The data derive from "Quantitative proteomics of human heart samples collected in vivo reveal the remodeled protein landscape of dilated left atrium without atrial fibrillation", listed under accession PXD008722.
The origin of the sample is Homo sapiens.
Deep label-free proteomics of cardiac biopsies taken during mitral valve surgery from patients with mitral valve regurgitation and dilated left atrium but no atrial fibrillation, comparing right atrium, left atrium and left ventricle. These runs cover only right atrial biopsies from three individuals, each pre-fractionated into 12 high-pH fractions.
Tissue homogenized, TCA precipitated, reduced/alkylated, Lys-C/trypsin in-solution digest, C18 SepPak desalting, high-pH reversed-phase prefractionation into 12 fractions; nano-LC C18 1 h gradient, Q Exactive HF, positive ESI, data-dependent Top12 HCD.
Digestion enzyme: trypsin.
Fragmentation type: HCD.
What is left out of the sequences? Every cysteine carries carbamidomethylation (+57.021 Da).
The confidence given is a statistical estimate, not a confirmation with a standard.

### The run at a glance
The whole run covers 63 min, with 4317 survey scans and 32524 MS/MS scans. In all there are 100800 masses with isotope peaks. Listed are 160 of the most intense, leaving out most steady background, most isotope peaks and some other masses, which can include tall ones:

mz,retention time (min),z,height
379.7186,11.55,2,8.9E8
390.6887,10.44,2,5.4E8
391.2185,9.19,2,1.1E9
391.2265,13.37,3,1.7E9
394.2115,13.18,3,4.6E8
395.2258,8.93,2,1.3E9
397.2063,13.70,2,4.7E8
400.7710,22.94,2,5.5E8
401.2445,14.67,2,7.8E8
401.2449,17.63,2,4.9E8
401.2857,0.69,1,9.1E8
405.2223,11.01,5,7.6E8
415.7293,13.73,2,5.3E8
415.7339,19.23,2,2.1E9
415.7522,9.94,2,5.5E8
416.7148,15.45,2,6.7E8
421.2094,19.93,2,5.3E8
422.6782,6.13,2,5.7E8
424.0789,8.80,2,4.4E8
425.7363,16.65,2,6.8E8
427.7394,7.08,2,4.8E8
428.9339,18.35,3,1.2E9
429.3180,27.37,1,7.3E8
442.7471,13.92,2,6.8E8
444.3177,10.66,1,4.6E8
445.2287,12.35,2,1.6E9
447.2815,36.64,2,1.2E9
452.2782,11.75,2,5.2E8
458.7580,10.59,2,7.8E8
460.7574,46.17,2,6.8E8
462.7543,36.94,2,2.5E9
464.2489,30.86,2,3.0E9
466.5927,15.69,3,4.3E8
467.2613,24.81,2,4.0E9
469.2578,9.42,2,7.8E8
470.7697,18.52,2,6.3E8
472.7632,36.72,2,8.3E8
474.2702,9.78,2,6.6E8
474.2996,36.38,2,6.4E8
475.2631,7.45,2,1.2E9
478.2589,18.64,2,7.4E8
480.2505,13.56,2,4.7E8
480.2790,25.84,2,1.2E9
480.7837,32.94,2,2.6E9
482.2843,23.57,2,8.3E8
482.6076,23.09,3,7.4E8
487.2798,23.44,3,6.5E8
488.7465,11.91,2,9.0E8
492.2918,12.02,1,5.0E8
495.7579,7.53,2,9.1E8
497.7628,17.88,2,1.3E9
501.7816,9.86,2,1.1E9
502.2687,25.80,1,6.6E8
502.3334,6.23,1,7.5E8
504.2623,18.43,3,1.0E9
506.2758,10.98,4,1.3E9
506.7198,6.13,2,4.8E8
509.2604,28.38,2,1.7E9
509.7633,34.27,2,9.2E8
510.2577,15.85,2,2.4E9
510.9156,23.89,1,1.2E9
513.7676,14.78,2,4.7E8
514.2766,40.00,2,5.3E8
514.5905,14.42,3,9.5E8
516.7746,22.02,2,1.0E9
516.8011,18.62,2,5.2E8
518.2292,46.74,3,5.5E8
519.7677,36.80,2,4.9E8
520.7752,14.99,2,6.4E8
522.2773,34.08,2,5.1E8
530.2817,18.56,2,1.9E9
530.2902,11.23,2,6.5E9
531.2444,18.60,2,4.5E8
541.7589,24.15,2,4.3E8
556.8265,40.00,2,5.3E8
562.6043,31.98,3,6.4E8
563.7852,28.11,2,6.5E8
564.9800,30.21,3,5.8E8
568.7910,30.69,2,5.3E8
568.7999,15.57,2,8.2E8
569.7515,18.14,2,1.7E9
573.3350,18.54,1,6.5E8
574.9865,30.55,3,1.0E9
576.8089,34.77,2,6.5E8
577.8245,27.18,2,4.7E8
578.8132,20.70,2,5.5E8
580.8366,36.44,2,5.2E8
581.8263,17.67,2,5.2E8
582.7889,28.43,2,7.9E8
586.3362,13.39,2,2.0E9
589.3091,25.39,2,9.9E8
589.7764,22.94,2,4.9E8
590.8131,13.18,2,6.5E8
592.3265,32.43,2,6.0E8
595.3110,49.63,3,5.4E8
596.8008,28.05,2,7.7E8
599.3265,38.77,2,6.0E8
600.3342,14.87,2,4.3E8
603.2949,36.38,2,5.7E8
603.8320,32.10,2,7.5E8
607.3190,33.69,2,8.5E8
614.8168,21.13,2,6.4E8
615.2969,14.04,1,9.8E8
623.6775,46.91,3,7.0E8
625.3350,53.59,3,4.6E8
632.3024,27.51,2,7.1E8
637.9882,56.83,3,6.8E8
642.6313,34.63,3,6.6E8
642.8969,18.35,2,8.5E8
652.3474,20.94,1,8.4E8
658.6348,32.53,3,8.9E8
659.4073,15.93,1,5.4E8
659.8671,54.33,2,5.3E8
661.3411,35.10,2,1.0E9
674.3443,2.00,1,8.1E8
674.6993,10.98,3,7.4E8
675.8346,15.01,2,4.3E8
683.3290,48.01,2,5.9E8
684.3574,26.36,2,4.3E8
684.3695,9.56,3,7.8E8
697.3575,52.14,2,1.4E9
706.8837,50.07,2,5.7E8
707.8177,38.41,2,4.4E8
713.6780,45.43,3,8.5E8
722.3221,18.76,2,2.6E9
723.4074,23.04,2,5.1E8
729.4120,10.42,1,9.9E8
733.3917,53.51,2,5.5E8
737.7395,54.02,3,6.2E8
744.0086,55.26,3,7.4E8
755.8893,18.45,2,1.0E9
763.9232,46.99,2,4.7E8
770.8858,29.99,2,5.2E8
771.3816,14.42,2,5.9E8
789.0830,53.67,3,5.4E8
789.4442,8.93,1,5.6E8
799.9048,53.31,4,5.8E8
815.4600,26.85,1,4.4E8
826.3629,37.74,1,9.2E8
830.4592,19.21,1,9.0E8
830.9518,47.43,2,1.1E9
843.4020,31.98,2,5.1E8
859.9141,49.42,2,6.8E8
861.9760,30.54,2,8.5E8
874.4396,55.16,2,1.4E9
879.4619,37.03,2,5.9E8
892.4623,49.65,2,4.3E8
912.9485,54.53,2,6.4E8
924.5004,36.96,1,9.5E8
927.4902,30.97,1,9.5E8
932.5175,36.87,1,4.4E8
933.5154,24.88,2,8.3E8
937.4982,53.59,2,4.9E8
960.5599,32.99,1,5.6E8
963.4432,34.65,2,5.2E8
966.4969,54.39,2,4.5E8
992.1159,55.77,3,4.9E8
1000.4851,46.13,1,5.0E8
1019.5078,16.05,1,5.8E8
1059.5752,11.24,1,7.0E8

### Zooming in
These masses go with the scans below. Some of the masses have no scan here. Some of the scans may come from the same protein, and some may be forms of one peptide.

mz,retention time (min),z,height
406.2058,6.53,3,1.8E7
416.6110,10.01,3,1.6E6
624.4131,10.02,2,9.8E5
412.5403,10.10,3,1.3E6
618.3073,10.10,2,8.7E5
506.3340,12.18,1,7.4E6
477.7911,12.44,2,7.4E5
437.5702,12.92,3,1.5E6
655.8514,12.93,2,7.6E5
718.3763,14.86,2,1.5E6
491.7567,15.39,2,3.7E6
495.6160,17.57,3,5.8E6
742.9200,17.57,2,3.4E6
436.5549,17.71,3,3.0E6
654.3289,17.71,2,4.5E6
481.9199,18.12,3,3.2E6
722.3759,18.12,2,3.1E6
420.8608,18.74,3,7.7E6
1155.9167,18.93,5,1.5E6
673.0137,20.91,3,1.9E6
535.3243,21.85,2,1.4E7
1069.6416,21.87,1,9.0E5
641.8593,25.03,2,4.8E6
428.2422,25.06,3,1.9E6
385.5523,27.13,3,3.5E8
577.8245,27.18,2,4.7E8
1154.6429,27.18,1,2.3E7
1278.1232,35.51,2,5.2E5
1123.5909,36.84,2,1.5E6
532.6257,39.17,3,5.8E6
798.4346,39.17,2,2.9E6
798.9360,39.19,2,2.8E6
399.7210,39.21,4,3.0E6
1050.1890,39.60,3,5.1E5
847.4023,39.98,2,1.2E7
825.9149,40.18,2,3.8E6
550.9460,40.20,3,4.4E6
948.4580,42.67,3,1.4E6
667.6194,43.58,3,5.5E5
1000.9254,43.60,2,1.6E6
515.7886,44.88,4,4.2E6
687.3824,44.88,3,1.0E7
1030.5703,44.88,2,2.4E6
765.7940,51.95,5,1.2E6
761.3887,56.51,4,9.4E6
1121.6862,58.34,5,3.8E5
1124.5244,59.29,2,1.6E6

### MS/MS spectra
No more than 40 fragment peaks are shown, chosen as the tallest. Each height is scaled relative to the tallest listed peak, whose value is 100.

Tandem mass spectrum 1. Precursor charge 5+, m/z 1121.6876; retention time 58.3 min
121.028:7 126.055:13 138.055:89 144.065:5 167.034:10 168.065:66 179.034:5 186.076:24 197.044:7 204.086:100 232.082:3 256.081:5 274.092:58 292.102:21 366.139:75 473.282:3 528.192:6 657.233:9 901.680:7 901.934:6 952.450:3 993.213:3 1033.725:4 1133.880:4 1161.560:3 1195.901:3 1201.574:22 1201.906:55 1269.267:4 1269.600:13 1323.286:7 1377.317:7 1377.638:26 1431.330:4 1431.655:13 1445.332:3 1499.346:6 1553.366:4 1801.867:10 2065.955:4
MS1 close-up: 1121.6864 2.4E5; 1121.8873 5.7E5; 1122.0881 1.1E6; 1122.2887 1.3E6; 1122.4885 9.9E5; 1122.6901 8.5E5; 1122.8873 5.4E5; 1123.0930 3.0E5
Putative peptide: not identified

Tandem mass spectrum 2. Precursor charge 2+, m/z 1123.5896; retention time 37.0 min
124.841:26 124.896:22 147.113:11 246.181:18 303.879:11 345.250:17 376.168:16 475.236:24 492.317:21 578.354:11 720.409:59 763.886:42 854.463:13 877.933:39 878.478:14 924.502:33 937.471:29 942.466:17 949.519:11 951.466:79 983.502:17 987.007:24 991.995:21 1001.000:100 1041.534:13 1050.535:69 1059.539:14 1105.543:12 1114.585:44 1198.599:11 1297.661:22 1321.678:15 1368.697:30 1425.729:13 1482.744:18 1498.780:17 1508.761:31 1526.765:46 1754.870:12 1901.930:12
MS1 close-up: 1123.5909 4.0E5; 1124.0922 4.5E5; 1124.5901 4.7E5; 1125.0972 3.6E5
Putative peptide: KRGHVFEESQVAGTPMFVVK (prob. 99%)
Source protein: Elongation factor 2 (EEF2, P13639)
Fragment annotation:
147.113 → y1
246.181 → y2
345.250 → y3
492.317 → y4
720.409 → y6
878.478 → y8
949.519 → y9
1059.539 → y19^2+
578.354 → b5
854.463 → b7
983.502 → b8
1198.599 → b10
1297.661 → b11
1368.697 → b12
1425.729 → b13
1526.765 → b14
763.886 → b14^2+
1754.870 → b16
877.933 → b16^2+
1901.930 → b17
951.466 → b17^2+
1001.000 → b18^2+
1050.535 → b19^2+
1508.761 → b14-H2O
942.466 → b17-H2O^2+
991.995 → b18-H2O^2+
1041.534 → b19-H2O^2+
1498.780 → a14
1114.585 → parent-H2O^2+
376.168 → internal-PMF
475.236 → internal-PMFV

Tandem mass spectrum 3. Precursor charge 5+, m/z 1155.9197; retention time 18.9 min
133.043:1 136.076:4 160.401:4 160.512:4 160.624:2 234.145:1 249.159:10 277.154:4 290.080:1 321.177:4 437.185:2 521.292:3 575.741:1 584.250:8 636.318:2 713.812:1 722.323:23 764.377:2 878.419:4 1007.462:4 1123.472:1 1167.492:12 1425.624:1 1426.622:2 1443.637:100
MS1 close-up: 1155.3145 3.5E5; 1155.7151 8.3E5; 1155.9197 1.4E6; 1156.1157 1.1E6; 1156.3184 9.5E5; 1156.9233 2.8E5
Putative peptide: not identified

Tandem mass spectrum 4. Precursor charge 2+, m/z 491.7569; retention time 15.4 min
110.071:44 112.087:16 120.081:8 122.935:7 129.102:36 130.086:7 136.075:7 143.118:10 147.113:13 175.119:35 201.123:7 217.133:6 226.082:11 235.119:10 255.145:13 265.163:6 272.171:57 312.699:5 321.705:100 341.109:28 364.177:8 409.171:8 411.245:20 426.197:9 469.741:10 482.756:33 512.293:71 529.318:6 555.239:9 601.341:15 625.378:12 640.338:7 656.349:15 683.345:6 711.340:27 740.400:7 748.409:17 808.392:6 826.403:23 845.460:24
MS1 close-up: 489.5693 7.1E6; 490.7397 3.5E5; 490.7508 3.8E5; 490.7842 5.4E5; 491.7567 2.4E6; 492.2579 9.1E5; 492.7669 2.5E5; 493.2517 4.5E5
Putative peptide: [Gln->pyro-Glu]-QNDLTRPR (prob. 99%)
Source protein: AFG1-like ATPase (AFG1L, Q8WV93)
Fragment annotation:
175.119 → y1
272.171 → y2
529.318 → y4
265.163 → y4^2+
321.705 → y5^2+
226.082 → b2
341.109 → b3
555.239 → b5
711.340 → b6
808.392 → b7
255.145 → y2-NH3
411.245 → y3-NH3
512.293 → y4-NH3
625.378 → y5-NH3
312.699 → y5-H2O^2+
740.400 → y6-NH3
683.345 → a6
112.087 → immonium R-NH3

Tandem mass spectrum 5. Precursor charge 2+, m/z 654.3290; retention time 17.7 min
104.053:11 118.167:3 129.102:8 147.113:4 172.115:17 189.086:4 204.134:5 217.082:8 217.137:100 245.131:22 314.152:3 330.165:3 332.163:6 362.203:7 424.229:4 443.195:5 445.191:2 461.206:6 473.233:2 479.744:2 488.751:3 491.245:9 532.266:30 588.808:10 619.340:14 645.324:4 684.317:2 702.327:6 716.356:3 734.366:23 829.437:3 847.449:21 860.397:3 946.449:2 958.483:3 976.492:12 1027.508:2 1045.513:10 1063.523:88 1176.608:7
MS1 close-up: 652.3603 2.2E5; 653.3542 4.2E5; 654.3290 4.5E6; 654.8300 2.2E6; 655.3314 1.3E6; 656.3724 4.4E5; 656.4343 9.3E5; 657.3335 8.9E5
Putative peptide: MISEIDKEGTGK (prob. 99%)
Source protein: Centrin-2 (CETN2, P41208)
Fragment annotation:
147.113 → y1
204.134 → y2
362.203 → y4
491.245 → y5
619.340 → y6
734.366 → y7
847.449 → y8
424.229 → y8^2+
976.492 → y9
488.751 → y9^2+
1063.523 → y10
532.266 → y10^2+
1176.608 → y11
588.808 → y11^2+
245.131 → b2
332.163 → b3
461.206 → b4
946.449 → b8
129.102 → y1-H2O
473.233 → y5-H2O
716.356 → y7-H2O
829.437 → y8-H2O
958.483 → y9-H2O
479.744 → y9-H2O^2+
1045.513 → y10-H2O
314.152 → b3-H2O
443.195 → b4-H2O
217.137 → a2
645.324 → parent-H2O^2+
189.086 → internal-SE-CO
217.082 → internal-SE
330.165 → internal-ISE
445.191 → internal-SEID
104.053 → immonium M

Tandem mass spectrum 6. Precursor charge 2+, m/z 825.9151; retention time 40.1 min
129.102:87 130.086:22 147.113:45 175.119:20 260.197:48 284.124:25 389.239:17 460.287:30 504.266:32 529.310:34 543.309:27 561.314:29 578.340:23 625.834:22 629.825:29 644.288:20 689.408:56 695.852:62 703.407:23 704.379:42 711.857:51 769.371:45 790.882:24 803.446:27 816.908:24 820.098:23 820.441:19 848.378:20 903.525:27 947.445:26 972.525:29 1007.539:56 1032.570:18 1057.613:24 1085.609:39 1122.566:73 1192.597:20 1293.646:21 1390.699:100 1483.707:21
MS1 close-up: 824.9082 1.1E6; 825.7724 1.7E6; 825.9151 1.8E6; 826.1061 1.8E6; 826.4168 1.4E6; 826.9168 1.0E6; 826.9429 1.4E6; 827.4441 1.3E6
Putative peptide: IDGDKDGFVTVDELK (prob. 99%)
Source protein: Calumenin (CALU, O43852)
Fragment annotation:
147.113 → y1
260.197 → y2
389.239 → y3
504.266 → y4
704.379 → y6
803.446 → y7
1007.539 → y9
1122.566 → y10
625.834 → y11^2+
711.857 → y13^2+
769.371 → y14^2+
644.288 → b6
848.378 → b8
947.445 → b9
129.102 → y1-H2O
130.086 → y1-NH3
816.908 → parent-H2O^2+

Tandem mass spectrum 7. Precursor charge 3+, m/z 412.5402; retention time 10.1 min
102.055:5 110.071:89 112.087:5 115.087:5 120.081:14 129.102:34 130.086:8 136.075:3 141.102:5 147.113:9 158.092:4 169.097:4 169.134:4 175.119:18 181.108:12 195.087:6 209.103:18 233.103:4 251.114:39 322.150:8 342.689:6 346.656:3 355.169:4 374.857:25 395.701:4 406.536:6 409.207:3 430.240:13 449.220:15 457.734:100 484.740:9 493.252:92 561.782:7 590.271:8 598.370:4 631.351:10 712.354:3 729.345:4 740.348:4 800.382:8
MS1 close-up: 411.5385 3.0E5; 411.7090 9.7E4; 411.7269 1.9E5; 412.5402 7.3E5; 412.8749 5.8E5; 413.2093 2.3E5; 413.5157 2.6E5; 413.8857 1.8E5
Putative peptide: [Acetyl]-AHAPARCPSAR (prob. 99%)
Source protein: GDP-mannose 4,6 dehydratase (GMDS, O60547)
Fragment annotation:
175.119 → y1
430.240 → y4
590.271 → y5
409.207 → y7^2+
457.734 → y8^2+
493.252 → y9^2+
561.782 → y10^2+
374.857 → y10^3+
251.114 → b2
322.150 → b3
158.092 → y1-NH3
729.345 → y6-NH3
800.382 → y7-NH3
449.220 → y8-NH3^2+
484.740 → y9-NH3^2+
233.103 → b2-H2O
406.536 → parent-H2O^3+
141.102 → internal-AP-CO
169.097 → internal-AP
181.108 → internal-HA-CO
209.103 → internal-HA
110.071 → immonium H
112.087 → immonium R-NH3

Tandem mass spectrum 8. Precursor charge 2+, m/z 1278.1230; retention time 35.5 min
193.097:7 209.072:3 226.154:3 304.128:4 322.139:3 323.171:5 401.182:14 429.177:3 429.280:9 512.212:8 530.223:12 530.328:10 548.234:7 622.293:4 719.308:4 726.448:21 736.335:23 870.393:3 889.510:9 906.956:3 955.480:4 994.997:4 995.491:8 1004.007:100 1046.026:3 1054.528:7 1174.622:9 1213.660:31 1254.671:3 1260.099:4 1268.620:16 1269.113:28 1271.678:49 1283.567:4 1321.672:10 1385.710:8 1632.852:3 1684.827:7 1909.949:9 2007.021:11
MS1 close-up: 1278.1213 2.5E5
Putative peptide: EPGYTPPGAGNQNPPGMYPVTGPKK isolated at M+1 (prob. 99%)
Source protein: Lipoma-preferred partner (LPP, Q93052)
Fragment annotation:
429.280 → y4
530.328 → y5
726.448 → y7
889.510 → y8
1174.622 → y11
1271.678 → y12
1385.710 → y13
1684.827 → y16
906.956 → y18^2+
1909.949 → y19
955.480 → y19^2+
2007.021 → y20
1004.007 → y20^2+
1054.528 → y21^2+
548.234 → b5
870.393 → b9
1283.567 → b13
994.997 → y20-H2O^2+
995.491 → y20-NH3^2+
429.177 → b4-H2O
530.223 → b5-H2O
1268.620 → parent-H2O^2+
1269.113 → parent-NH3^2+
226.154 → internal-PK
304.128 → internal-GYT-H2O
322.139 → internal-GYT
323.171 → internal-PPGA

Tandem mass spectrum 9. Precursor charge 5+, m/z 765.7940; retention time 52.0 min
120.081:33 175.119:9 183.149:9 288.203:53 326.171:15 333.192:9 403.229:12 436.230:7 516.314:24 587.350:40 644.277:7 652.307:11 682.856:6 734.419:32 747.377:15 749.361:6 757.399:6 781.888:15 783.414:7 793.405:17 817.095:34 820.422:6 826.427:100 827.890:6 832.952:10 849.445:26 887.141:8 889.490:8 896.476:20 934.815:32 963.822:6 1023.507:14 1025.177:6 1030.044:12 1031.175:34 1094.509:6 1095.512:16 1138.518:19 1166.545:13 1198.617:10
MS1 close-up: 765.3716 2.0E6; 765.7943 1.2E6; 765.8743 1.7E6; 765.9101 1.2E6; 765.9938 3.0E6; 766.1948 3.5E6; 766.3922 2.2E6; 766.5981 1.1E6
Putative peptide: RFKETTRPFSNECLGTTRPVVPIDSSDFALDIR (prob. 90%)
Source protein: Peptidyl-glycine alpha-amidating monooxygenase (PAM, P19021)
Fragment annotation:
175.119 → y1
288.203 → y2
403.229 → y3
516.314 → y4
587.350 → y5
734.419 → y6
849.445 → y7
1023.507 → y9
1030.044 → y19^2+
682.856 → b11^2+
747.377 → b12^2+
793.405 → b20^3+
826.427 → b21^3+
896.476 → b23^3+
934.815 → b24^3+
963.822 → b25^3+
1031.175 → b27^3+
326.171 → internal-PID
120.081 → immonium F

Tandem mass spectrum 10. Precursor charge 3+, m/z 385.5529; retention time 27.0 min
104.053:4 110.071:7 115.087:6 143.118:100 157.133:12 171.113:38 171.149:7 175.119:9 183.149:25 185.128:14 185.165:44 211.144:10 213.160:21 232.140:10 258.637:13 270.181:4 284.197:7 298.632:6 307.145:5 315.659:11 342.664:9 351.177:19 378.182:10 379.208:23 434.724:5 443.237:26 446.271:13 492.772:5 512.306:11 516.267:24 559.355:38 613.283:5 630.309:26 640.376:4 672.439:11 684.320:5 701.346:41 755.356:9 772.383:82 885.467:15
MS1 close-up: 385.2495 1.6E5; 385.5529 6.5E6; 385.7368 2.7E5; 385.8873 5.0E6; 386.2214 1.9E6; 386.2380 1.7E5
Putative peptide: AVVLAANHFGR (prob. 99%)
Source protein: NAD(P) transhydrogenase, mitochondrial (NNT, Q13423)
Fragment annotation:
175.119 → y1
232.140 → y2
379.208 → y3
516.267 → y4
258.637 → y4^2+
630.309 → y5
315.659 → y5^2+
701.346 → y6
351.177 → y6^2+
772.383 → y7
885.467 → y8
443.237 → y8^2+
492.772 → y9^2+
171.113 → b2
270.181 → b3
613.283 → y5-NH3
307.145 → y5-NH3^2+
684.320 → y6-NH3
342.664 → y6-NH3^2+
755.356 → y7-NH3
378.182 → y7-NH3^2+
434.724 → y8-NH3^2+
143.118 → a2
157.133 → internal-LA-CO
185.128 → internal-LA
185.165 → internal-VL-CO
213.160 → internal-VL
284.197 → internal-VLA
110.071 → immonium H

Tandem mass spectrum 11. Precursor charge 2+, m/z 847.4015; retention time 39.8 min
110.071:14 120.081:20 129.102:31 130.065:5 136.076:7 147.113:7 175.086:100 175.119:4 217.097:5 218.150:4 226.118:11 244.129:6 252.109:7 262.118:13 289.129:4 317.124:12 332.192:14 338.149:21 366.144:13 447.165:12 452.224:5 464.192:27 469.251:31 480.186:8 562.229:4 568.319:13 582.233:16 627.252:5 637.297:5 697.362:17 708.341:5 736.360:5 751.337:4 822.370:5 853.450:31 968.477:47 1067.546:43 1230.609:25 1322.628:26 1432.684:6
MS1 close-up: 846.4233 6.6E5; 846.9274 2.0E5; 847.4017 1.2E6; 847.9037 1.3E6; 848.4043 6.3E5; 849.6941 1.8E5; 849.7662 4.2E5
Putative peptide: no confident match

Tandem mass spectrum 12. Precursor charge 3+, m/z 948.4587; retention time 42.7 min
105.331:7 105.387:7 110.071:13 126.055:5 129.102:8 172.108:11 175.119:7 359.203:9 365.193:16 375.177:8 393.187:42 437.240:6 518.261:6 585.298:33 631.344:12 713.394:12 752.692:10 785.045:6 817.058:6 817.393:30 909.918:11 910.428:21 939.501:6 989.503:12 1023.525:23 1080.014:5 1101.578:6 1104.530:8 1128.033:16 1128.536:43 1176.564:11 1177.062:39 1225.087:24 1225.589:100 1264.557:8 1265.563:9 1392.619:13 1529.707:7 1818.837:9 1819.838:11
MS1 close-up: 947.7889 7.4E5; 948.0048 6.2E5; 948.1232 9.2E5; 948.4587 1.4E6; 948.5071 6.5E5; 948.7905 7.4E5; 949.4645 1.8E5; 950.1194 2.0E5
Putative peptide: TPGHPPPPEIPSELGACDFEKPESPR isolated at M+2 (prob. 99%)
Source protein: Golgi-specific brefeldin A-resistance guanine nucleotide exchange factor 1 (GBF1, Q92538)
Fragment annotation:
175.119 → y1
359.203 → y3
585.298 → y5
713.394 → y6
989.503 → y8
1104.530 → y9
1264.557 → y10
1392.619 → y12
1818.837 → y16
909.918 → y16^2+
1128.033 → y20^2+
1176.564 → y21^2+
1225.087 → y22^2+
393.187 → b4
1023.525 → b10
375.177 → b4-H2O
365.193 → a4
437.240 → internal-PPEI
518.261 → internal-PPPPE
631.344 → internal-PPPPEI
110.071 → immonium H
910.428 → y16^2+ isotope
1128.536 → y20^2+ isotope
1177.062 → y21^2+ isotope
1225.589 → y22^2+ isotope
1265.563 → y10 isotope
1819.838 → y16 isotope

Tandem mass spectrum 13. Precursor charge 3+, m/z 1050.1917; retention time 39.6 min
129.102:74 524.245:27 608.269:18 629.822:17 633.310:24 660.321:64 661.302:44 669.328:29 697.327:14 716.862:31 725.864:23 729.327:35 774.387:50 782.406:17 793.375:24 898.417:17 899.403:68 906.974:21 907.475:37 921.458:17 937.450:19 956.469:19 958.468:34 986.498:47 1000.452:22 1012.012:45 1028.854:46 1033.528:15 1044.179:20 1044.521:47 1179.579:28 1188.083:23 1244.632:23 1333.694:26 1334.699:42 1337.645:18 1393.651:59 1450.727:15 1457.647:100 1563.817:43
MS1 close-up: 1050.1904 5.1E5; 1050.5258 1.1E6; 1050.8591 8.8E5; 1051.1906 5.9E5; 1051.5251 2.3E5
Putative peptide: ALSDHHIYLEGTLLKPNM[Oxidation]VTPGHACTQ[Deamidated]K (prob. 80%)
Source protein: Fructose-bisphosphate aldolase A (ALDOA, P04075), if the peptide is right
Fragment annotation:
608.269 → y5
899.403 → y8
1000.452 → y9
1457.647 → y13
729.327 → y13^2+
793.375 → y14^2+
1188.083 → y21^2+
1244.632 → y22^2+
524.245 → b5
661.302 → b6
774.387 → b7
937.450 → b8
1179.579 → b10
1337.645 → b12
669.328 → b12^2+
1450.727 → b13
725.864 → b13^2+
1563.817 → b14
782.406 → b14^2+
129.102 → y1-H2O
1393.651 → y13-CH4SO
697.327 → y13-CH4SO^2+
660.321 → b12-H2O^2+
716.862 → b13-H2O^2+
633.310 → a6
1028.854 → parent-CH4SO^3+
1044.179 → parent-H2O^3+
1044.521 → parent-NH3^3+

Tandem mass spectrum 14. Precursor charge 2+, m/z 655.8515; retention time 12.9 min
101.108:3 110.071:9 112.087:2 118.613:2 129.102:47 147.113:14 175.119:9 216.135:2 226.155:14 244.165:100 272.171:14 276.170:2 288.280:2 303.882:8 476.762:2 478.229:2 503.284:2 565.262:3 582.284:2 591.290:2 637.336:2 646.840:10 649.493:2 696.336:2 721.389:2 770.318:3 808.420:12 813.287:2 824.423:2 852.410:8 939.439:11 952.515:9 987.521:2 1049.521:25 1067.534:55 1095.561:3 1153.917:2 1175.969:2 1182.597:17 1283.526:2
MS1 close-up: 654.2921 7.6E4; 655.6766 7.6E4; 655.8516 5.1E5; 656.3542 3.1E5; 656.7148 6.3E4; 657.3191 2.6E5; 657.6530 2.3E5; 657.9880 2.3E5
Putative peptide: KSSSISSFKDPK (prob. 99%)
Source protein: Plastin-2 (LCP1, P13796)
Fragment annotation:
147.113 → y1
244.165 → y2
721.389 → y6
808.420 → y7
1095.561 → y10
1182.597 → y11
216.135 → b2
503.284 → b5
824.423 → b8
952.515 → b9
476.762 → b9^2+
1067.534 → b10
129.102 → y1-H2O
226.155 → y2-H2O
1049.521 → b10-H2O
101.108 → a1
646.840 → parent-H2O^2+
276.170 → internal-FK
478.229 → internal-SFKD

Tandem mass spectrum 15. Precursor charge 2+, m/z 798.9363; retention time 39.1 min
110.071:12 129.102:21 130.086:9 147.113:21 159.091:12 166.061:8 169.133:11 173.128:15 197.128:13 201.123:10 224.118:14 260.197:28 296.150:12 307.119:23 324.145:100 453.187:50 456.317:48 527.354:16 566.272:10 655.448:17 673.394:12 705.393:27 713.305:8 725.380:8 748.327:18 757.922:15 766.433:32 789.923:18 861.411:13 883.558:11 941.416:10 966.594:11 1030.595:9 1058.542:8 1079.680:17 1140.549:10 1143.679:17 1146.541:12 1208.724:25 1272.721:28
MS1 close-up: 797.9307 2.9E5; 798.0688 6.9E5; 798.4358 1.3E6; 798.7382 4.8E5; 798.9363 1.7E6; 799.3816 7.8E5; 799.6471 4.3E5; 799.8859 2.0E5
Putative peptide: WHELM[Oxidation]LDKAPVLK isolated at M+1 (prob. 99%)
Source protein: Acid ceramidase (ASAH1, Q13510)
Fragment annotation:
147.113 → y1
260.197 → y2
456.317 → y4
527.354 → y5
655.448 → y6
883.558 → y8
1030.595 → y9
1143.679 → y10
1272.721 → y11
705.393 → y12^2+
324.145 → b2
453.187 → b3
566.272 → b4
713.305 → b5
941.416 → b7
1140.549 → b9
725.380 → b12^2+
129.102 → y1-H2O
130.086 → y1-NH3
966.594 → y9-CH4SO
1079.680 → y10-CH4SO
1208.724 → y11-CH4SO
673.394 → y12-CH4SO^2+
296.150 → a2
766.433 → parent-CH4SO^2+
789.923 → parent-NH3^2+
169.133 → internal-PV-CO
197.128 → internal-PV
110.071 → immonium H
159.091 → immonium W

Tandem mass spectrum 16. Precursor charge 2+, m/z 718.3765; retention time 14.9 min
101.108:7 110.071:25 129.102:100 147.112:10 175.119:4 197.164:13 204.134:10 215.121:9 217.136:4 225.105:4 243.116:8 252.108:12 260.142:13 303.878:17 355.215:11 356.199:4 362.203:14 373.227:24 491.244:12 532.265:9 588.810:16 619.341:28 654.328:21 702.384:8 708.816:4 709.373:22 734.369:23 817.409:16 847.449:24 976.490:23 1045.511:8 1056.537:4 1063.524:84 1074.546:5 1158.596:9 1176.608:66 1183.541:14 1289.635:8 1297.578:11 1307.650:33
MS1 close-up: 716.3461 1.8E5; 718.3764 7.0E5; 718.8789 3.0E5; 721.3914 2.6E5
Against scan 5, this peptide measures about 128.10 Da heavier. Shared peaks include that scan's y6, y7, y8, y9, y10, y10^2+, y11 and y11^2+. Shifted by that mass: that scan's b2 to 373.227 (b3 here), b8 to 1074.546 (b9 here).
Putative peptide: KMISEIDKEGTGK (prob. 99%)
Source protein: Centrin-2 (CETN2, P41208)
Fragment annotation:
147.112 → y1
204.134 → y2
362.203 → y4
491.244 → y5
619.341 → y6
734.369 → y7
847.449 → y8
976.490 → y9
1063.524 → y10
532.265 → y10^2+
1176.608 → y11
588.810 → y11^2+
1307.650 → y12
654.328 → y12^2+
260.142 → b2
373.227 → b3
702.384 → b6
817.409 → b7
1074.546 → b9
1289.635 → b12
129.102 → y1-H2O
1045.511 → y10-H2O
1158.596 → y11-H2O
243.116 → b2-NH3
355.215 → b3-H2O
356.199 → b3-NH3
1056.537 → b9-H2O
101.108 → a1
709.373 → parent-H2O^2+

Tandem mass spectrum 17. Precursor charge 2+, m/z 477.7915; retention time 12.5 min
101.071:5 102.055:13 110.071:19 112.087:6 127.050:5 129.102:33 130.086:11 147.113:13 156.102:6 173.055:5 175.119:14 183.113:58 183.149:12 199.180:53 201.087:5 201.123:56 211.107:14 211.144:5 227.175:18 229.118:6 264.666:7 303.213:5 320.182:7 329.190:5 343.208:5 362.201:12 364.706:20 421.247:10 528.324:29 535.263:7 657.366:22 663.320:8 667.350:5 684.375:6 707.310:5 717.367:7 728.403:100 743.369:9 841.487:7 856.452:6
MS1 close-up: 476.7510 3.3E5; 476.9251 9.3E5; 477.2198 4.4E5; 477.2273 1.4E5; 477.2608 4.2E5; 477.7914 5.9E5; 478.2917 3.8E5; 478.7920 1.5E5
Putative peptide: LIAEGKAPR (prob. 99%)
Source protein: Cytosolic 10-formyltetrahydrofolate dehydrogenase (ALDH1L1, O75891)
Fragment annotation:
175.119 → y1
343.208 → y3
528.324 → y5
264.666 → y5^2+
657.366 → y6
329.190 → y6^2+
728.403 → y7
364.706 → y7^2+
841.487 → y8
421.247 → y8^2+
227.175 → b2
320.182 → y6-H2O^2+
199.180 → a2
201.087 → internal-AE
102.055 → immonium E
112.087 → immonium R-NH3

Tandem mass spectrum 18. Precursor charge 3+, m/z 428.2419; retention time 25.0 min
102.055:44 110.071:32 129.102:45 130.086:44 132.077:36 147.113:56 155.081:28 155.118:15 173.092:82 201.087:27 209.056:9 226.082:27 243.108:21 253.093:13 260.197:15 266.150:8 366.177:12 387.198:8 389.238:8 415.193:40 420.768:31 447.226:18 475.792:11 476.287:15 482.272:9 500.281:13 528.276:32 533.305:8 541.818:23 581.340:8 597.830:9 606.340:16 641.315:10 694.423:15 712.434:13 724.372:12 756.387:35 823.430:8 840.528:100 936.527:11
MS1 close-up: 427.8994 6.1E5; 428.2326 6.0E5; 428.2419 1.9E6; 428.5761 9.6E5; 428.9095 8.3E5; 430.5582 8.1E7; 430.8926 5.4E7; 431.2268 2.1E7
Putative peptide: AENQPIRDVLK (prob. 99%)
Source protein: Leucine-rich PPR motif-containing protein, mitochondrial (LRPPRC, P42704)
Fragment annotation:
147.113 → y1
260.197 → y2
840.528 → y7
420.768 → y7^2+
541.818 → y9^2+
606.340 → y10^2+
201.087 → b2
129.102 → y1-H2O
130.086 → y1-NH3
475.792 → y8-H2O^2+
476.287 → y8-NH3^2+
533.305 → y9-NH3^2+
597.830 → y10-NH3^2+
173.092 → a2
243.108 → internal-NQ
482.272 → internal-PIRD
581.340 → internal-PIRDV
694.423 → internal-PIRDVL
102.055 → immonium E
Probable second peptide in the scan: REELLDHLEK, charge 3, m/z 427.90; its peaks: y3 389.238, b3 415.193, b4 528.276, b6 756.387

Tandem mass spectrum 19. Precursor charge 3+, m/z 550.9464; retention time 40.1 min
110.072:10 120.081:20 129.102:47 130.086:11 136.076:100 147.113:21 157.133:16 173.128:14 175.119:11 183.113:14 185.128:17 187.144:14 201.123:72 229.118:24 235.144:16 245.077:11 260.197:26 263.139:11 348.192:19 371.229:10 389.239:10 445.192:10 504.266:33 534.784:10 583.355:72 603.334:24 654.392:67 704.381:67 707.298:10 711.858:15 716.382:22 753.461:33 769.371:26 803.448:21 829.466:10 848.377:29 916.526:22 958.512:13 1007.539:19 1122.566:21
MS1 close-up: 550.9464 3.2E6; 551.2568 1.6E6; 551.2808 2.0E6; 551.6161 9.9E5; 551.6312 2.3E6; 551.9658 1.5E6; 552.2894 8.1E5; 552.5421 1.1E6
Same neutral mass as scan 6, at another charge and at about the same time. Recurring here: that scan's y3, y4, y6, y7, y9, y10, y13^2+ and y14^2+.
Putative peptide: IDGDKDGFVTVDELK (prob. 99%)
Source protein: Calumenin (CALU, O43852)
Fragment annotation:
147.113 → y1
260.197 → y2
389.239 → y3
504.266 → y4
603.334 → y5
704.381 → y6
803.448 → y7
1007.539 → y9
1122.566 → y10
711.858 → y13^2+
769.371 → y14^2+
229.118 → b2
848.377 → b8
129.102 → y1-H2O
130.086 → y1-NH3
371.229 → y3-H2O
201.123 → a2
245.077 → internal-DE
348.192 → internal-FVT
445.192 → internal-TVDE
120.081 → immonium F

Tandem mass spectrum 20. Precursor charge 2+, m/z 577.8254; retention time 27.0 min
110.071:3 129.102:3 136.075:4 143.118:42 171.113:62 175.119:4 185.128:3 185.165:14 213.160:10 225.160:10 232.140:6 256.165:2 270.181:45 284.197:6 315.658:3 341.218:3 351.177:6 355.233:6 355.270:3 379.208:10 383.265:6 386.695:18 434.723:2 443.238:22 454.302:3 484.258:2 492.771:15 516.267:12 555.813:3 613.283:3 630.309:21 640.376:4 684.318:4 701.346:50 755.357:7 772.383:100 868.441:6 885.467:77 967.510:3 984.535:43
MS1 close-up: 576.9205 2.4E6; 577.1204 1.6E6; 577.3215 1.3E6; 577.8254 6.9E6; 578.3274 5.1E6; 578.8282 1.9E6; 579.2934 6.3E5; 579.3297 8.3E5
Same neutral mass as scan 10, in a different charge state and at about the same time. Shared peaks include scan 10's y5, y5^2+, y6, y6^2+, y7, y8, y8^2+ and y9^2+.
Putative peptide: AVVLAANHFGR (prob. 99%)
Source protein: NAD(P) transhydrogenase, mitochondrial (NNT, Q13423)
Fragment annotation:
175.119 → y1
232.140 → y2
379.208 → y3
516.267 → y4
630.309 → y5
315.658 → y5^2+
701.346 → y6
351.177 → y6^2+
772.383 → y7
386.695 → y7^2+
885.467 → y8
443.238 → y8^2+
984.535 → y9
492.771 → y9^2+
171.113 → b2
270.181 → b3
383.265 → b4
454.302 → b5
613.283 → y5-NH3
684.318 → y6-NH3
755.357 → y7-NH3
868.441 → y8-NH3
434.723 → y8-NH3^2+
967.510 → y9-NH3
484.258 → y9-NH3^2+
143.118 → a2
355.270 → a4
185.128 → internal-LA
185.165 → internal-VL-CO
213.160 → internal-VL
256.165 → internal-LAA
284.197 → internal-VLA
355.233 → internal-VLAA
110.071 → immonium H

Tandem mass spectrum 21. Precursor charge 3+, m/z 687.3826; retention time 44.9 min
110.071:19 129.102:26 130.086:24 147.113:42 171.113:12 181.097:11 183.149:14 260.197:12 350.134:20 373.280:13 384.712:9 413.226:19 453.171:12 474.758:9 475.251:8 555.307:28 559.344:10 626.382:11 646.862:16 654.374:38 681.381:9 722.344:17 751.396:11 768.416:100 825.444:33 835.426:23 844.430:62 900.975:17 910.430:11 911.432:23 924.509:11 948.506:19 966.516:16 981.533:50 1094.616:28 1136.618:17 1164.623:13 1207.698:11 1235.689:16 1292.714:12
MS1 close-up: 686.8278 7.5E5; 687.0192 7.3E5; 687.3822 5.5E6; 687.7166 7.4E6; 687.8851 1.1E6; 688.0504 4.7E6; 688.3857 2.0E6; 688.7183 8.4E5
Putative peptide: VRAPMVNPTLGVHEADLLK (prob. 99%)
Source protein: NAD(P) transhydrogenase, mitochondrial (NNT, Q13423)
Fragment annotation:
147.113 → y1
260.197 → y2
373.280 → y3
559.344 → y5
825.444 → y7
413.226 → y7^2+
924.509 → y8
981.533 → y9
1094.616 → y10
1292.714 → y12
646.862 → y12^2+
555.307 → b5
654.374 → b6
768.416 → b7
384.712 → b7^2+
966.516 → b9
1136.618 → b11
1235.689 → b12
751.396 → b14^2+
844.430 → b16^2+
900.975 → b17^2+
129.102 → y1-H2O
130.086 → y1-NH3
948.506 → b9-H2O
474.758 → b9-H2O^2+
475.251 → b9-NH3^2+
835.426 → b16-H2O^2+
626.382 → a6
1207.698 → a12
681.381 → parent-H2O^3+
171.113 → internal-LG
453.171 → internal-HEAD
110.071 → immonium H

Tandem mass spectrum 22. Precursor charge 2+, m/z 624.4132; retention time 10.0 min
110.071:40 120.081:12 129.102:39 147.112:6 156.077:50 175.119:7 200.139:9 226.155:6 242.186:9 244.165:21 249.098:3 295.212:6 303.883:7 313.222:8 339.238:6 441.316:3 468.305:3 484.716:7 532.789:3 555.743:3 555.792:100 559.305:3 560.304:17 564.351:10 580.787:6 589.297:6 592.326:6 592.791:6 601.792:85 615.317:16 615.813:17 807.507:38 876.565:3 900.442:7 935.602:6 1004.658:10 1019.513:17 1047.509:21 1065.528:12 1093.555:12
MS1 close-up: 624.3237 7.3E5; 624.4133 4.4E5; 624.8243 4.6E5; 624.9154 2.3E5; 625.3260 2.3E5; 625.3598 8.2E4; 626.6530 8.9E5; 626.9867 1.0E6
Putative peptide: AKLKPGAPLKPK (prob. 99%)
Source protein: Filamin-B (FLNB, O75369)
Fragment annotation:
147.112 → y1
244.165 → y2
807.507 → y8
935.602 → y9
468.305 → y9^2+
200.139 → b2
313.222 → b3
441.316 → b4
876.565 → b9
1004.658 → b10
129.102 → y1-H2O
226.155 → y2-H2O
295.212 → b3-H2O

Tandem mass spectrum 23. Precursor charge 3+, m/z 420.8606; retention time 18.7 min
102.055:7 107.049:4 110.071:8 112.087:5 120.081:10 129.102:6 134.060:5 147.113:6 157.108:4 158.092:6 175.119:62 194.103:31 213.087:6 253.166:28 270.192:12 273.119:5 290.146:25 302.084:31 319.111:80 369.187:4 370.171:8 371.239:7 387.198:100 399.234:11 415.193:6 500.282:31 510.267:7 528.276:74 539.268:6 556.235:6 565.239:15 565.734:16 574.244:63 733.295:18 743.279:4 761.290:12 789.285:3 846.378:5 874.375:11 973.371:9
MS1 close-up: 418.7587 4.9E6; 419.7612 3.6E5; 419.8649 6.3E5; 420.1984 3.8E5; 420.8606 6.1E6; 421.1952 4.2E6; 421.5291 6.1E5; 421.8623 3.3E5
Putative peptide: unknown

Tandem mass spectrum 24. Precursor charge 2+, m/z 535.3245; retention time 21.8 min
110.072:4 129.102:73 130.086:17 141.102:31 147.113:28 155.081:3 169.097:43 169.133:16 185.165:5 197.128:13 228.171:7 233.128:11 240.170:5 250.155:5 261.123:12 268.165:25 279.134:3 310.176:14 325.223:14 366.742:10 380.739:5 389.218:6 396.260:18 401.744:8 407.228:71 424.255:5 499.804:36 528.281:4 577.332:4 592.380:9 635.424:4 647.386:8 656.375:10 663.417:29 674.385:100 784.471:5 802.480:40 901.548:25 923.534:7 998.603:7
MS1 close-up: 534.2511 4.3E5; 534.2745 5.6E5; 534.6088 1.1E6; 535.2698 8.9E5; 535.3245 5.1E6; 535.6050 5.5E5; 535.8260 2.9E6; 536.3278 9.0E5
Putative peptide: APVKPGIPYK (prob. 99%)
Source protein: NAD(P) transhydrogenase, mitochondrial (NNT, Q13423)
Fragment annotation:
147.113 → y1
310.176 → y2
407.228 → y3
577.332 → y5
674.385 → y6
802.480 → y7
401.744 → y7^2+
901.548 → y8
998.603 → y9
499.804 → y9^2+
169.097 → b2
268.165 → b3
396.260 → b4
663.417 → b7
380.739 → b8^2+
923.534 → b9
129.102 → y1-H2O
130.086 → y1-NH3
389.218 → y3-H2O
250.155 → b3-H2O
141.102 → a2
240.170 → a3
635.424 → a7
155.081 → internal-PG
169.133 → internal-PV-CO
197.128 → internal-PV
228.171 → internal-VK
233.128 → internal-PY-CO
261.123 → internal-PY
325.223 → internal-PVK
528.281 → internal-PGIPY
592.380 → internal-PVKPGI

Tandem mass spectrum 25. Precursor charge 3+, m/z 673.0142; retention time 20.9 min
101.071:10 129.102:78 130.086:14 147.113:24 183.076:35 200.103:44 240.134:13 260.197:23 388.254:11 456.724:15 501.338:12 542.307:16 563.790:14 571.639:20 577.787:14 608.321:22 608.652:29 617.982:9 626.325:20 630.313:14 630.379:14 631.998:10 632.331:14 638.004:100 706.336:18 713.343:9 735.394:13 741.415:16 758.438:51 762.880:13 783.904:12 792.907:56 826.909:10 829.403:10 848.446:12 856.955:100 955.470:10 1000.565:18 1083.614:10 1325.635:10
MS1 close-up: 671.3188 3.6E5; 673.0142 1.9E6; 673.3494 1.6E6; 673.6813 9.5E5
Putative peptide: LEQQVDELEGALEQERK isolated at M+3 (prob. 45%); alternatively PEHDGGAKIESYVIEMLK isolated at M+1 (prob. 15%)
The fragments do not clearly separate these candidates.
Source protein: Myosin-15 (MYH15, Q9Y2K3), if the peptide is right
Fragment annotation, taking the likeliest candidate:
147.113 → y1
713.343 → b6
955.470 → b8
1325.635 → b12
129.102 → y1-H2O
130.086 → y1-NH3
542.307 → y4-H2O
101.071 → immonium Q

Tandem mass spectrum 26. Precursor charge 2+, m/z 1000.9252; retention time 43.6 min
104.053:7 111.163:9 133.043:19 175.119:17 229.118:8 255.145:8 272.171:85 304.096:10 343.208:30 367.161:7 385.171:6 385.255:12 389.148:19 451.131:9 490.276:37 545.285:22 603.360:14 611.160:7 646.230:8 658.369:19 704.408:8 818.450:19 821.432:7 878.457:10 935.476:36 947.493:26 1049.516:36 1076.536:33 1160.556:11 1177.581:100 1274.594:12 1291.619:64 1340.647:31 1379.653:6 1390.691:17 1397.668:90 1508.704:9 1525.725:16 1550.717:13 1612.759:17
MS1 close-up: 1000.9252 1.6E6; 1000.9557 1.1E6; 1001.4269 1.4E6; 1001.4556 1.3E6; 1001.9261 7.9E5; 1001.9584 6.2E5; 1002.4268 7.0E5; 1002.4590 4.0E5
Putative peptide: GDMM[Oxidation]CVNQNGGYLCIPR (prob. 98%)
Source protein: Fibulin-5 (FBLN5, Q9UBX5)
Fragment annotation:
175.119 → y1
272.171 → y2
385.255 → y3
545.285 → y4
658.369 → y5
821.432 → y6
878.457 → y7
935.476 → y8
1049.516 → y9
1177.581 → y10
1291.619 → y11
1390.691 → y12
1550.717 → y13
304.096 → b3
451.131 → b4
611.160 → b5
255.145 → y2-NH3
1160.556 → y10-NH3
1274.594 → y11-NH3
646.230 → b6-CH4SO
104.053 → immonium M
133.043 → immonium C(cam)
Probable second peptide in the scan: LDCSQGYTEENTIFAPR, charge 2, m/z 1000.96; its peaks: b2 229.118, y3 343.208, b3 389.148, y4 490.276, y5 603.360, y6 704.408, y7 818.450, y8 947.493, y9 1076.536, y11 1340.647, y12 1397.668, y13 1525.725, y14 1612.759

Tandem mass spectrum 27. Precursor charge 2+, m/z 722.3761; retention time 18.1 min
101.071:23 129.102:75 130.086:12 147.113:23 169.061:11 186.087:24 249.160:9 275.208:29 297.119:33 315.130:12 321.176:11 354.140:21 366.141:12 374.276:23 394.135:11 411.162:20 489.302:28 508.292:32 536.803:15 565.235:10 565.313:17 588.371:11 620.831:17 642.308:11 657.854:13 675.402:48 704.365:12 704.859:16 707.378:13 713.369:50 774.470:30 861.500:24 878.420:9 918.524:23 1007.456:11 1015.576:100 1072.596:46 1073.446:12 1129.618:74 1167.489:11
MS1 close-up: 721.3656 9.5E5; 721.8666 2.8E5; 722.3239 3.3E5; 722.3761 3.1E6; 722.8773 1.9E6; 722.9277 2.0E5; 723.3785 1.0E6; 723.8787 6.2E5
Putative peptide: EGQGGPGSVSVDVKK (prob. 99%)
Source protein: Synemin (SYNM, O15061)
Fragment annotation:
147.113 → y1
275.208 → y2
374.276 → y3
489.302 → y4
588.371 → y5
675.402 → y6
774.470 → y7
861.500 → y8
918.524 → y9
1015.576 → y10
508.292 → y10^2+
1072.596 → y11
536.803 → y11^2+
1129.618 → y12
565.313 → y12^2+
657.854 → y14^2+
315.130 → b3
129.102 → y1-H2O
130.086 → y1-NH3
620.831 → y13-NH3^2+
169.061 → b2-H2O
297.119 → b3-H2O
354.140 → b4-H2O
411.162 → b5-H2O
565.235 → b7-H2O
713.369 → parent-H2O^2+
186.087 → internal-GQ
101.071 → immonium Q
Probable second peptide in the scan: YICENQDSISSK, charge 2, m/z 722.32; its peaks: y3 321.176, y8 878.420, y9 1007.456, y10 1167.489

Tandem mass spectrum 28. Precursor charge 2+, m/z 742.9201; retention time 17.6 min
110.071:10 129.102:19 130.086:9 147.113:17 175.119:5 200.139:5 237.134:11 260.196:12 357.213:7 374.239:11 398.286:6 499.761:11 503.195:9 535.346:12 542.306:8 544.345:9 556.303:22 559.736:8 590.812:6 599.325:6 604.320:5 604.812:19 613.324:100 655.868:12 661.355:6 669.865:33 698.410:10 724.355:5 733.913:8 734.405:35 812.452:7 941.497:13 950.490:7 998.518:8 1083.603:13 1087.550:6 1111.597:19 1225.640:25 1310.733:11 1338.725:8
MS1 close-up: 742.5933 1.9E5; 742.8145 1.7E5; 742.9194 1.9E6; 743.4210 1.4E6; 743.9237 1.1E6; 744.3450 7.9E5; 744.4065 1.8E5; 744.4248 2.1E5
Putative peptide: RKLHYNEGLNIK (prob. 99%)
Source protein: Protein phosphatase inhibitor 2 (PPP1R2, P41236) (or a close relative)
Fragment annotation:
147.113 → y1
260.196 → y2
374.239 → y3
544.345 → y5
950.490 → y8
1087.550 → y9
398.286 → b3
535.346 → b4
698.410 → b5
812.452 → b6
941.497 → b7
998.518 → b8
499.761 → b8^2+
1111.597 → b9
556.303 → b9^2+
1225.640 → b10
613.324 → b10^2+
1338.725 → b11
669.865 → b11^2+
129.102 → y1-H2O
130.086 → y1-NH3
357.213 → y3-NH3
655.868 → y11-H2O^2+
604.320 → b10-H2O^2+
604.812 → b10-NH3^2+
661.355 → b11-NH3^2+
1083.603 → a9
1310.733 → a11
733.913 → parent-H2O^2+
734.405 → parent-NH3^2+
542.306 → internal-KLHY
110.071 → immonium H

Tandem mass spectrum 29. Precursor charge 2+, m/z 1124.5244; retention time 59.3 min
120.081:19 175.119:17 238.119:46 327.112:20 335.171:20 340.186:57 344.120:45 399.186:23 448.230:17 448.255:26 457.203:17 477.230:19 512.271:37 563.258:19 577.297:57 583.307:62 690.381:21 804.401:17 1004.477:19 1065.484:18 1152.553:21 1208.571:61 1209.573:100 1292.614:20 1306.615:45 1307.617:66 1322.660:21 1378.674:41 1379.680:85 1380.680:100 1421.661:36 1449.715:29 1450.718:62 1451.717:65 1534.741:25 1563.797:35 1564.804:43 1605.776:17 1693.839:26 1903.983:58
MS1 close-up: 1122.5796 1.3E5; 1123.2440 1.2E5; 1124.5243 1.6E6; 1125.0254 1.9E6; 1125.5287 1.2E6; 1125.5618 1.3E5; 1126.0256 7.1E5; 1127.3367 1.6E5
Putative peptide: NN[Deamidated]NIDAAIENIENMLTSENK (prob. 45%); alternatively NNN[Deamidated]IDAAIENIENMLTSENK (prob. 20%); alternatively N[Deamidated]NNIDAAIENIENMLTSENK (prob. 20%)
Positional isomers that this scan does not fully resolve.
Source protein: Leucine-rich PPR motif-containing protein, mitochondrial (LRPPRC, P42704)
Fragment annotation, taking the likeliest candidate:
477.230 → y4
1065.484 → y9
1292.614 → y11
1421.661 → y12
1534.741 → y13
1605.776 → y14
344.120 → b3
457.203 → b4

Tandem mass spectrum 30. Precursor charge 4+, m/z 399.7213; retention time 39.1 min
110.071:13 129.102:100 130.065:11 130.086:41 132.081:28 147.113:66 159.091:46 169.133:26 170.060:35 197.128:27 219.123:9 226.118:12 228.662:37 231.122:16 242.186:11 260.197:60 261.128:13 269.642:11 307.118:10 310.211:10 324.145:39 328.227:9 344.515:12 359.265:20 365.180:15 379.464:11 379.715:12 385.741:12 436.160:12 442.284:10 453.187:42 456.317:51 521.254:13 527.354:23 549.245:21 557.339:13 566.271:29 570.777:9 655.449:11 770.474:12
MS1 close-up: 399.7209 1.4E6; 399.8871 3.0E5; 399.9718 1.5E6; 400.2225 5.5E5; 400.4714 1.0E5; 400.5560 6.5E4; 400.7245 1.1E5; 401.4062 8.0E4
Putative peptide: WHELM[Oxidation]LDKAPVLK (prob. 99%)
Source protein: Acid ceramidase (ASAH1, Q13510)
Fragment annotation:
147.113 → y1
260.197 → y2
359.265 → y3
456.317 → y4
228.662 → y4^2+
527.354 → y5
655.449 → y6
328.227 → y6^2+
770.474 → y7
385.741 → y7^2+
442.284 → y8^2+
324.145 → b2
453.187 → b3
566.271 → b4
570.777 → b9^2+
129.102 → y1-H2O
130.086 → y1-NH3
242.186 → y2-H2O
169.133 → internal-PV-CO
197.128 → internal-PV
261.128 → internal-LM[Oxidation]
310.211 → internal-PVL
110.071 → immonium H
159.091 → immonium W

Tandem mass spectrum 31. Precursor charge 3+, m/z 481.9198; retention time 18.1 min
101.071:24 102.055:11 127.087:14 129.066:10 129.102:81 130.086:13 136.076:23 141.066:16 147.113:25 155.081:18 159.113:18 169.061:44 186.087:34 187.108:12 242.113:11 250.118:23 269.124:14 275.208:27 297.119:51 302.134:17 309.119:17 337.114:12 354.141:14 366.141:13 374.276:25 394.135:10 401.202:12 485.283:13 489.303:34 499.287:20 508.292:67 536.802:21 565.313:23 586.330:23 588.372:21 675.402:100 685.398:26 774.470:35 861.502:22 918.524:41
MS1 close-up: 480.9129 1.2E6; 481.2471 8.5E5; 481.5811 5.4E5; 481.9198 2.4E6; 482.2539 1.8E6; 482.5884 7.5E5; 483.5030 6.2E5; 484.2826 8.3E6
Same neutral mass as scan 27, at another charge and at about the same time. Recurring here: that scan's y5, y6, y7, y8, y9, y10^2+, y11^2+ and y12^2+.
Putative peptide: EGQGGPGSVSVDVKK (prob. 99%)
Source protein: Synemin (SYNM, O15061)
Fragment annotation:
147.113 → y1
275.208 → y2
374.276 → y3
489.303 → y4
588.372 → y5
675.402 → y6
774.470 → y7
861.502 → y8
918.524 → y9
508.292 → y10^2+
536.802 → y11^2+
565.313 → y12^2+
129.102 → y1-H2O
130.086 → y1-NH3
499.287 → y10-H2O^2+
169.061 → b2-H2O
297.119 → b3-H2O
354.141 → b4-H2O
102.055 → a1
127.087 → internal-GP-CO
155.081 → internal-GP
159.113 → internal-SV-CO
186.087 → internal-GQ
187.108 → internal-SV
242.113 → internal-PGS
269.124 → internal-GGPG
302.134 → internal-SVD
401.202 → internal-VSVD
101.071 → immonium Q

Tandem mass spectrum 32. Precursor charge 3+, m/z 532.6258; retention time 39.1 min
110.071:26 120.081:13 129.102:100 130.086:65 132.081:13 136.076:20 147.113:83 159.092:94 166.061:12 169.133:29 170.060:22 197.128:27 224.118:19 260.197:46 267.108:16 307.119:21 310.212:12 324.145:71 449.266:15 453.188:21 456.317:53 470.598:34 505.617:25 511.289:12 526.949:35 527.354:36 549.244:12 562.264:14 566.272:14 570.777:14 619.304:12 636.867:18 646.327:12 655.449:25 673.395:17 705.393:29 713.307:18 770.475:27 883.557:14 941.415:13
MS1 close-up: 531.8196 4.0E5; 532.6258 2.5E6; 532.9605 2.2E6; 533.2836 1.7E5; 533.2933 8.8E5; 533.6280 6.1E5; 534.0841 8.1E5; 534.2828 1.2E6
Same neutral mass as scan 30, at another charge and at about the same time. The peaks in common include scan 30's b4, b9^2+, y1, y2, y4, y5, y6 and y7.
Putative peptide: WHELM[Oxidation]LDKAPVLK (prob. 99%)
Source protein: Acid ceramidase (ASAH1, Q13510)
Fragment annotation:
147.113 → y1
260.197 → y2
456.317 → y4
527.354 → y5
655.449 → y6
770.475 → y7
883.557 → y8
636.867 → y11^2+
705.393 → y12^2+
470.598 → y12^3+
324.145 → b2
453.188 → b3
566.272 → b4
713.307 → b5
941.415 → b7
570.777 → b9^2+
619.304 → b10^2+
129.102 → y1-H2O
130.086 → y1-NH3
673.395 → y12-CH4SO^2+
562.264 → b9-NH3^2+
511.289 → parent-CH4SO^3+
526.949 → parent-NH3^3+
169.133 → internal-PV-CO
197.128 → internal-PV
267.108 → internal-HE
310.212 → internal-PVL
110.071 → immonium H
159.092 → immonium W

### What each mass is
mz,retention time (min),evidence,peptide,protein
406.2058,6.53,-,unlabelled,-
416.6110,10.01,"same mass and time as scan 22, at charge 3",AKLKPGAPLKPK,FLNB
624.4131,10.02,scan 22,AKLKPGAPLKPK,FLNB
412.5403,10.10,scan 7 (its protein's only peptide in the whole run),[Acetyl]-AHAPARCPSAR,GMDS (rests on one peptide)
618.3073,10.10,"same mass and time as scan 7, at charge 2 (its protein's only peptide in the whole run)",[Acetyl]-AHAPARCPSAR,GMDS (rests on one peptide)
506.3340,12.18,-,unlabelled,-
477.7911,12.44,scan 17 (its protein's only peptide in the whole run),LIAEGKAPR,ALDH1L1 (rests on one peptide)
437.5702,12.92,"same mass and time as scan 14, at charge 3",KSSSISSFKDPK,LCP1
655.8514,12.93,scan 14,KSSSISSFKDPK,LCP1
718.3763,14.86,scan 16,KMISEIDKEGTGK,CETN2
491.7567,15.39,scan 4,[Gln->pyro-Glu]-QNDLTRPR,AFG1L
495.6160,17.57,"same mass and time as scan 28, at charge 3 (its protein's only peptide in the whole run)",RKLHYNEGLNIK,PPP1R2 (or a close relative) (rests on one peptide)
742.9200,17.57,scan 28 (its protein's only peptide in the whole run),RKLHYNEGLNIK,PPP1R2 (or a close relative) (rests on one peptide)
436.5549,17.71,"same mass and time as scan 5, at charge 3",MISEIDKEGTGK,CETN2
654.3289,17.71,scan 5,MISEIDKEGTGK,CETN2
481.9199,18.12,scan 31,EGQGGPGSVSVDVKK,SYNM
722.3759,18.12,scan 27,EGQGGPGSVSVDVKK,SYNM
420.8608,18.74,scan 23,unlabelled,-
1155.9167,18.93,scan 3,unlabelled,-
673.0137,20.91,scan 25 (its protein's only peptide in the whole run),LEQQVDELEGALEQERK isolated at M+3 (only a guess),"MYH15, if the peptide is right (rests on one peptide)"
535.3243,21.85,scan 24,APVKPGIPYK,NNT
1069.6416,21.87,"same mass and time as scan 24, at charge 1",APVKPGIPYK,NNT
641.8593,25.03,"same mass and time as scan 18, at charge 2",AENQPIRDVLK,LRPPRC
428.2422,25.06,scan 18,AENQPIRDVLK,LRPPRC
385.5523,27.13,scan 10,AVVLAANHFGR,NNT
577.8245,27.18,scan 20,AVVLAANHFGR,NNT
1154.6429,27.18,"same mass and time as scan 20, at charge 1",AVVLAANHFGR,NNT
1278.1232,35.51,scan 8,EPGYTPPGAGNQNPPGMYPVTGPKK isolated at M+1,LPP
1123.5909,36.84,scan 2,KRGHVFEESQVAGTPMFVVK,EEF2
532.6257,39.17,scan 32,WHELM[Oxidation]LDKAPVLK,ASAH1
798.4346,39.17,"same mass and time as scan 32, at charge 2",WHELM[Oxidation]LDKAPVLK,ASAH1
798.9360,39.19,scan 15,WHELM[Oxidation]LDKAPVLK isolated at M+1,ASAH1
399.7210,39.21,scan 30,WHELM[Oxidation]LDKAPVLK,ASAH1
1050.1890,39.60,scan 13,ALSDHHIYLEGTLLKPNM[Oxidation]VTPGHACTQ[Deamidated]K (uncertain),"ALDOA, if the peptide is right"
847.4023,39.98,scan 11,unlabelled,-
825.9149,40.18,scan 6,IDGDKDGFVTVDELK,CALU
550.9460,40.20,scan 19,IDGDKDGFVTVDELK,CALU
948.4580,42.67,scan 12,TPGHPPPPEIPSELGACDFEKPESPR isolated at M+2,GBF1
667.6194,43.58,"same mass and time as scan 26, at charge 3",GDMM[Oxidation]CVNQNGGYLCIPR,FBLN5
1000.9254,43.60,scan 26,GDMM[Oxidation]CVNQNGGYLCIPR,FBLN5
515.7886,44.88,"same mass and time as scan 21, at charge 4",VRAPMVNPTLGVHEADLLK,NNT
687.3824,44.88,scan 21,VRAPMVNPTLGVHEADLLK,NNT
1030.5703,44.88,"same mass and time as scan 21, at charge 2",VRAPMVNPTLGVHEADLLK,NNT
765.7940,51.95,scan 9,RFKETTRPFSNECLGTTRPVVPIDSSDFALDIR,PAM
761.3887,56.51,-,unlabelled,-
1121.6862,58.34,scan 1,unlabelled,-
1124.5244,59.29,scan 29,NN[Deamidated]NIDAAIENIENMLTSENK (site uncertain),LRPPRC

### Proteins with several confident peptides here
- Scans 5 and 16: 2 peptides of Centrin-2 (CETN2, P41208). These scans cover residues 71-83 of its 172 residues.
- Scans 10, 20, 21 and 24: 3 peptides of NAD(P) transhydrogenase, mitochondrial (NNT, Q13423). These scans cover residues 46-55, 128-146 and 203-213 of its 1086 residues.
- Scans 18 and 29: 2 peptides of Leucine-rich PPR motif-containing protein, mitochondrial (LRPPRC, P42704). These scans cover residues 673-683 and 1190-1209 of its 1394 residues.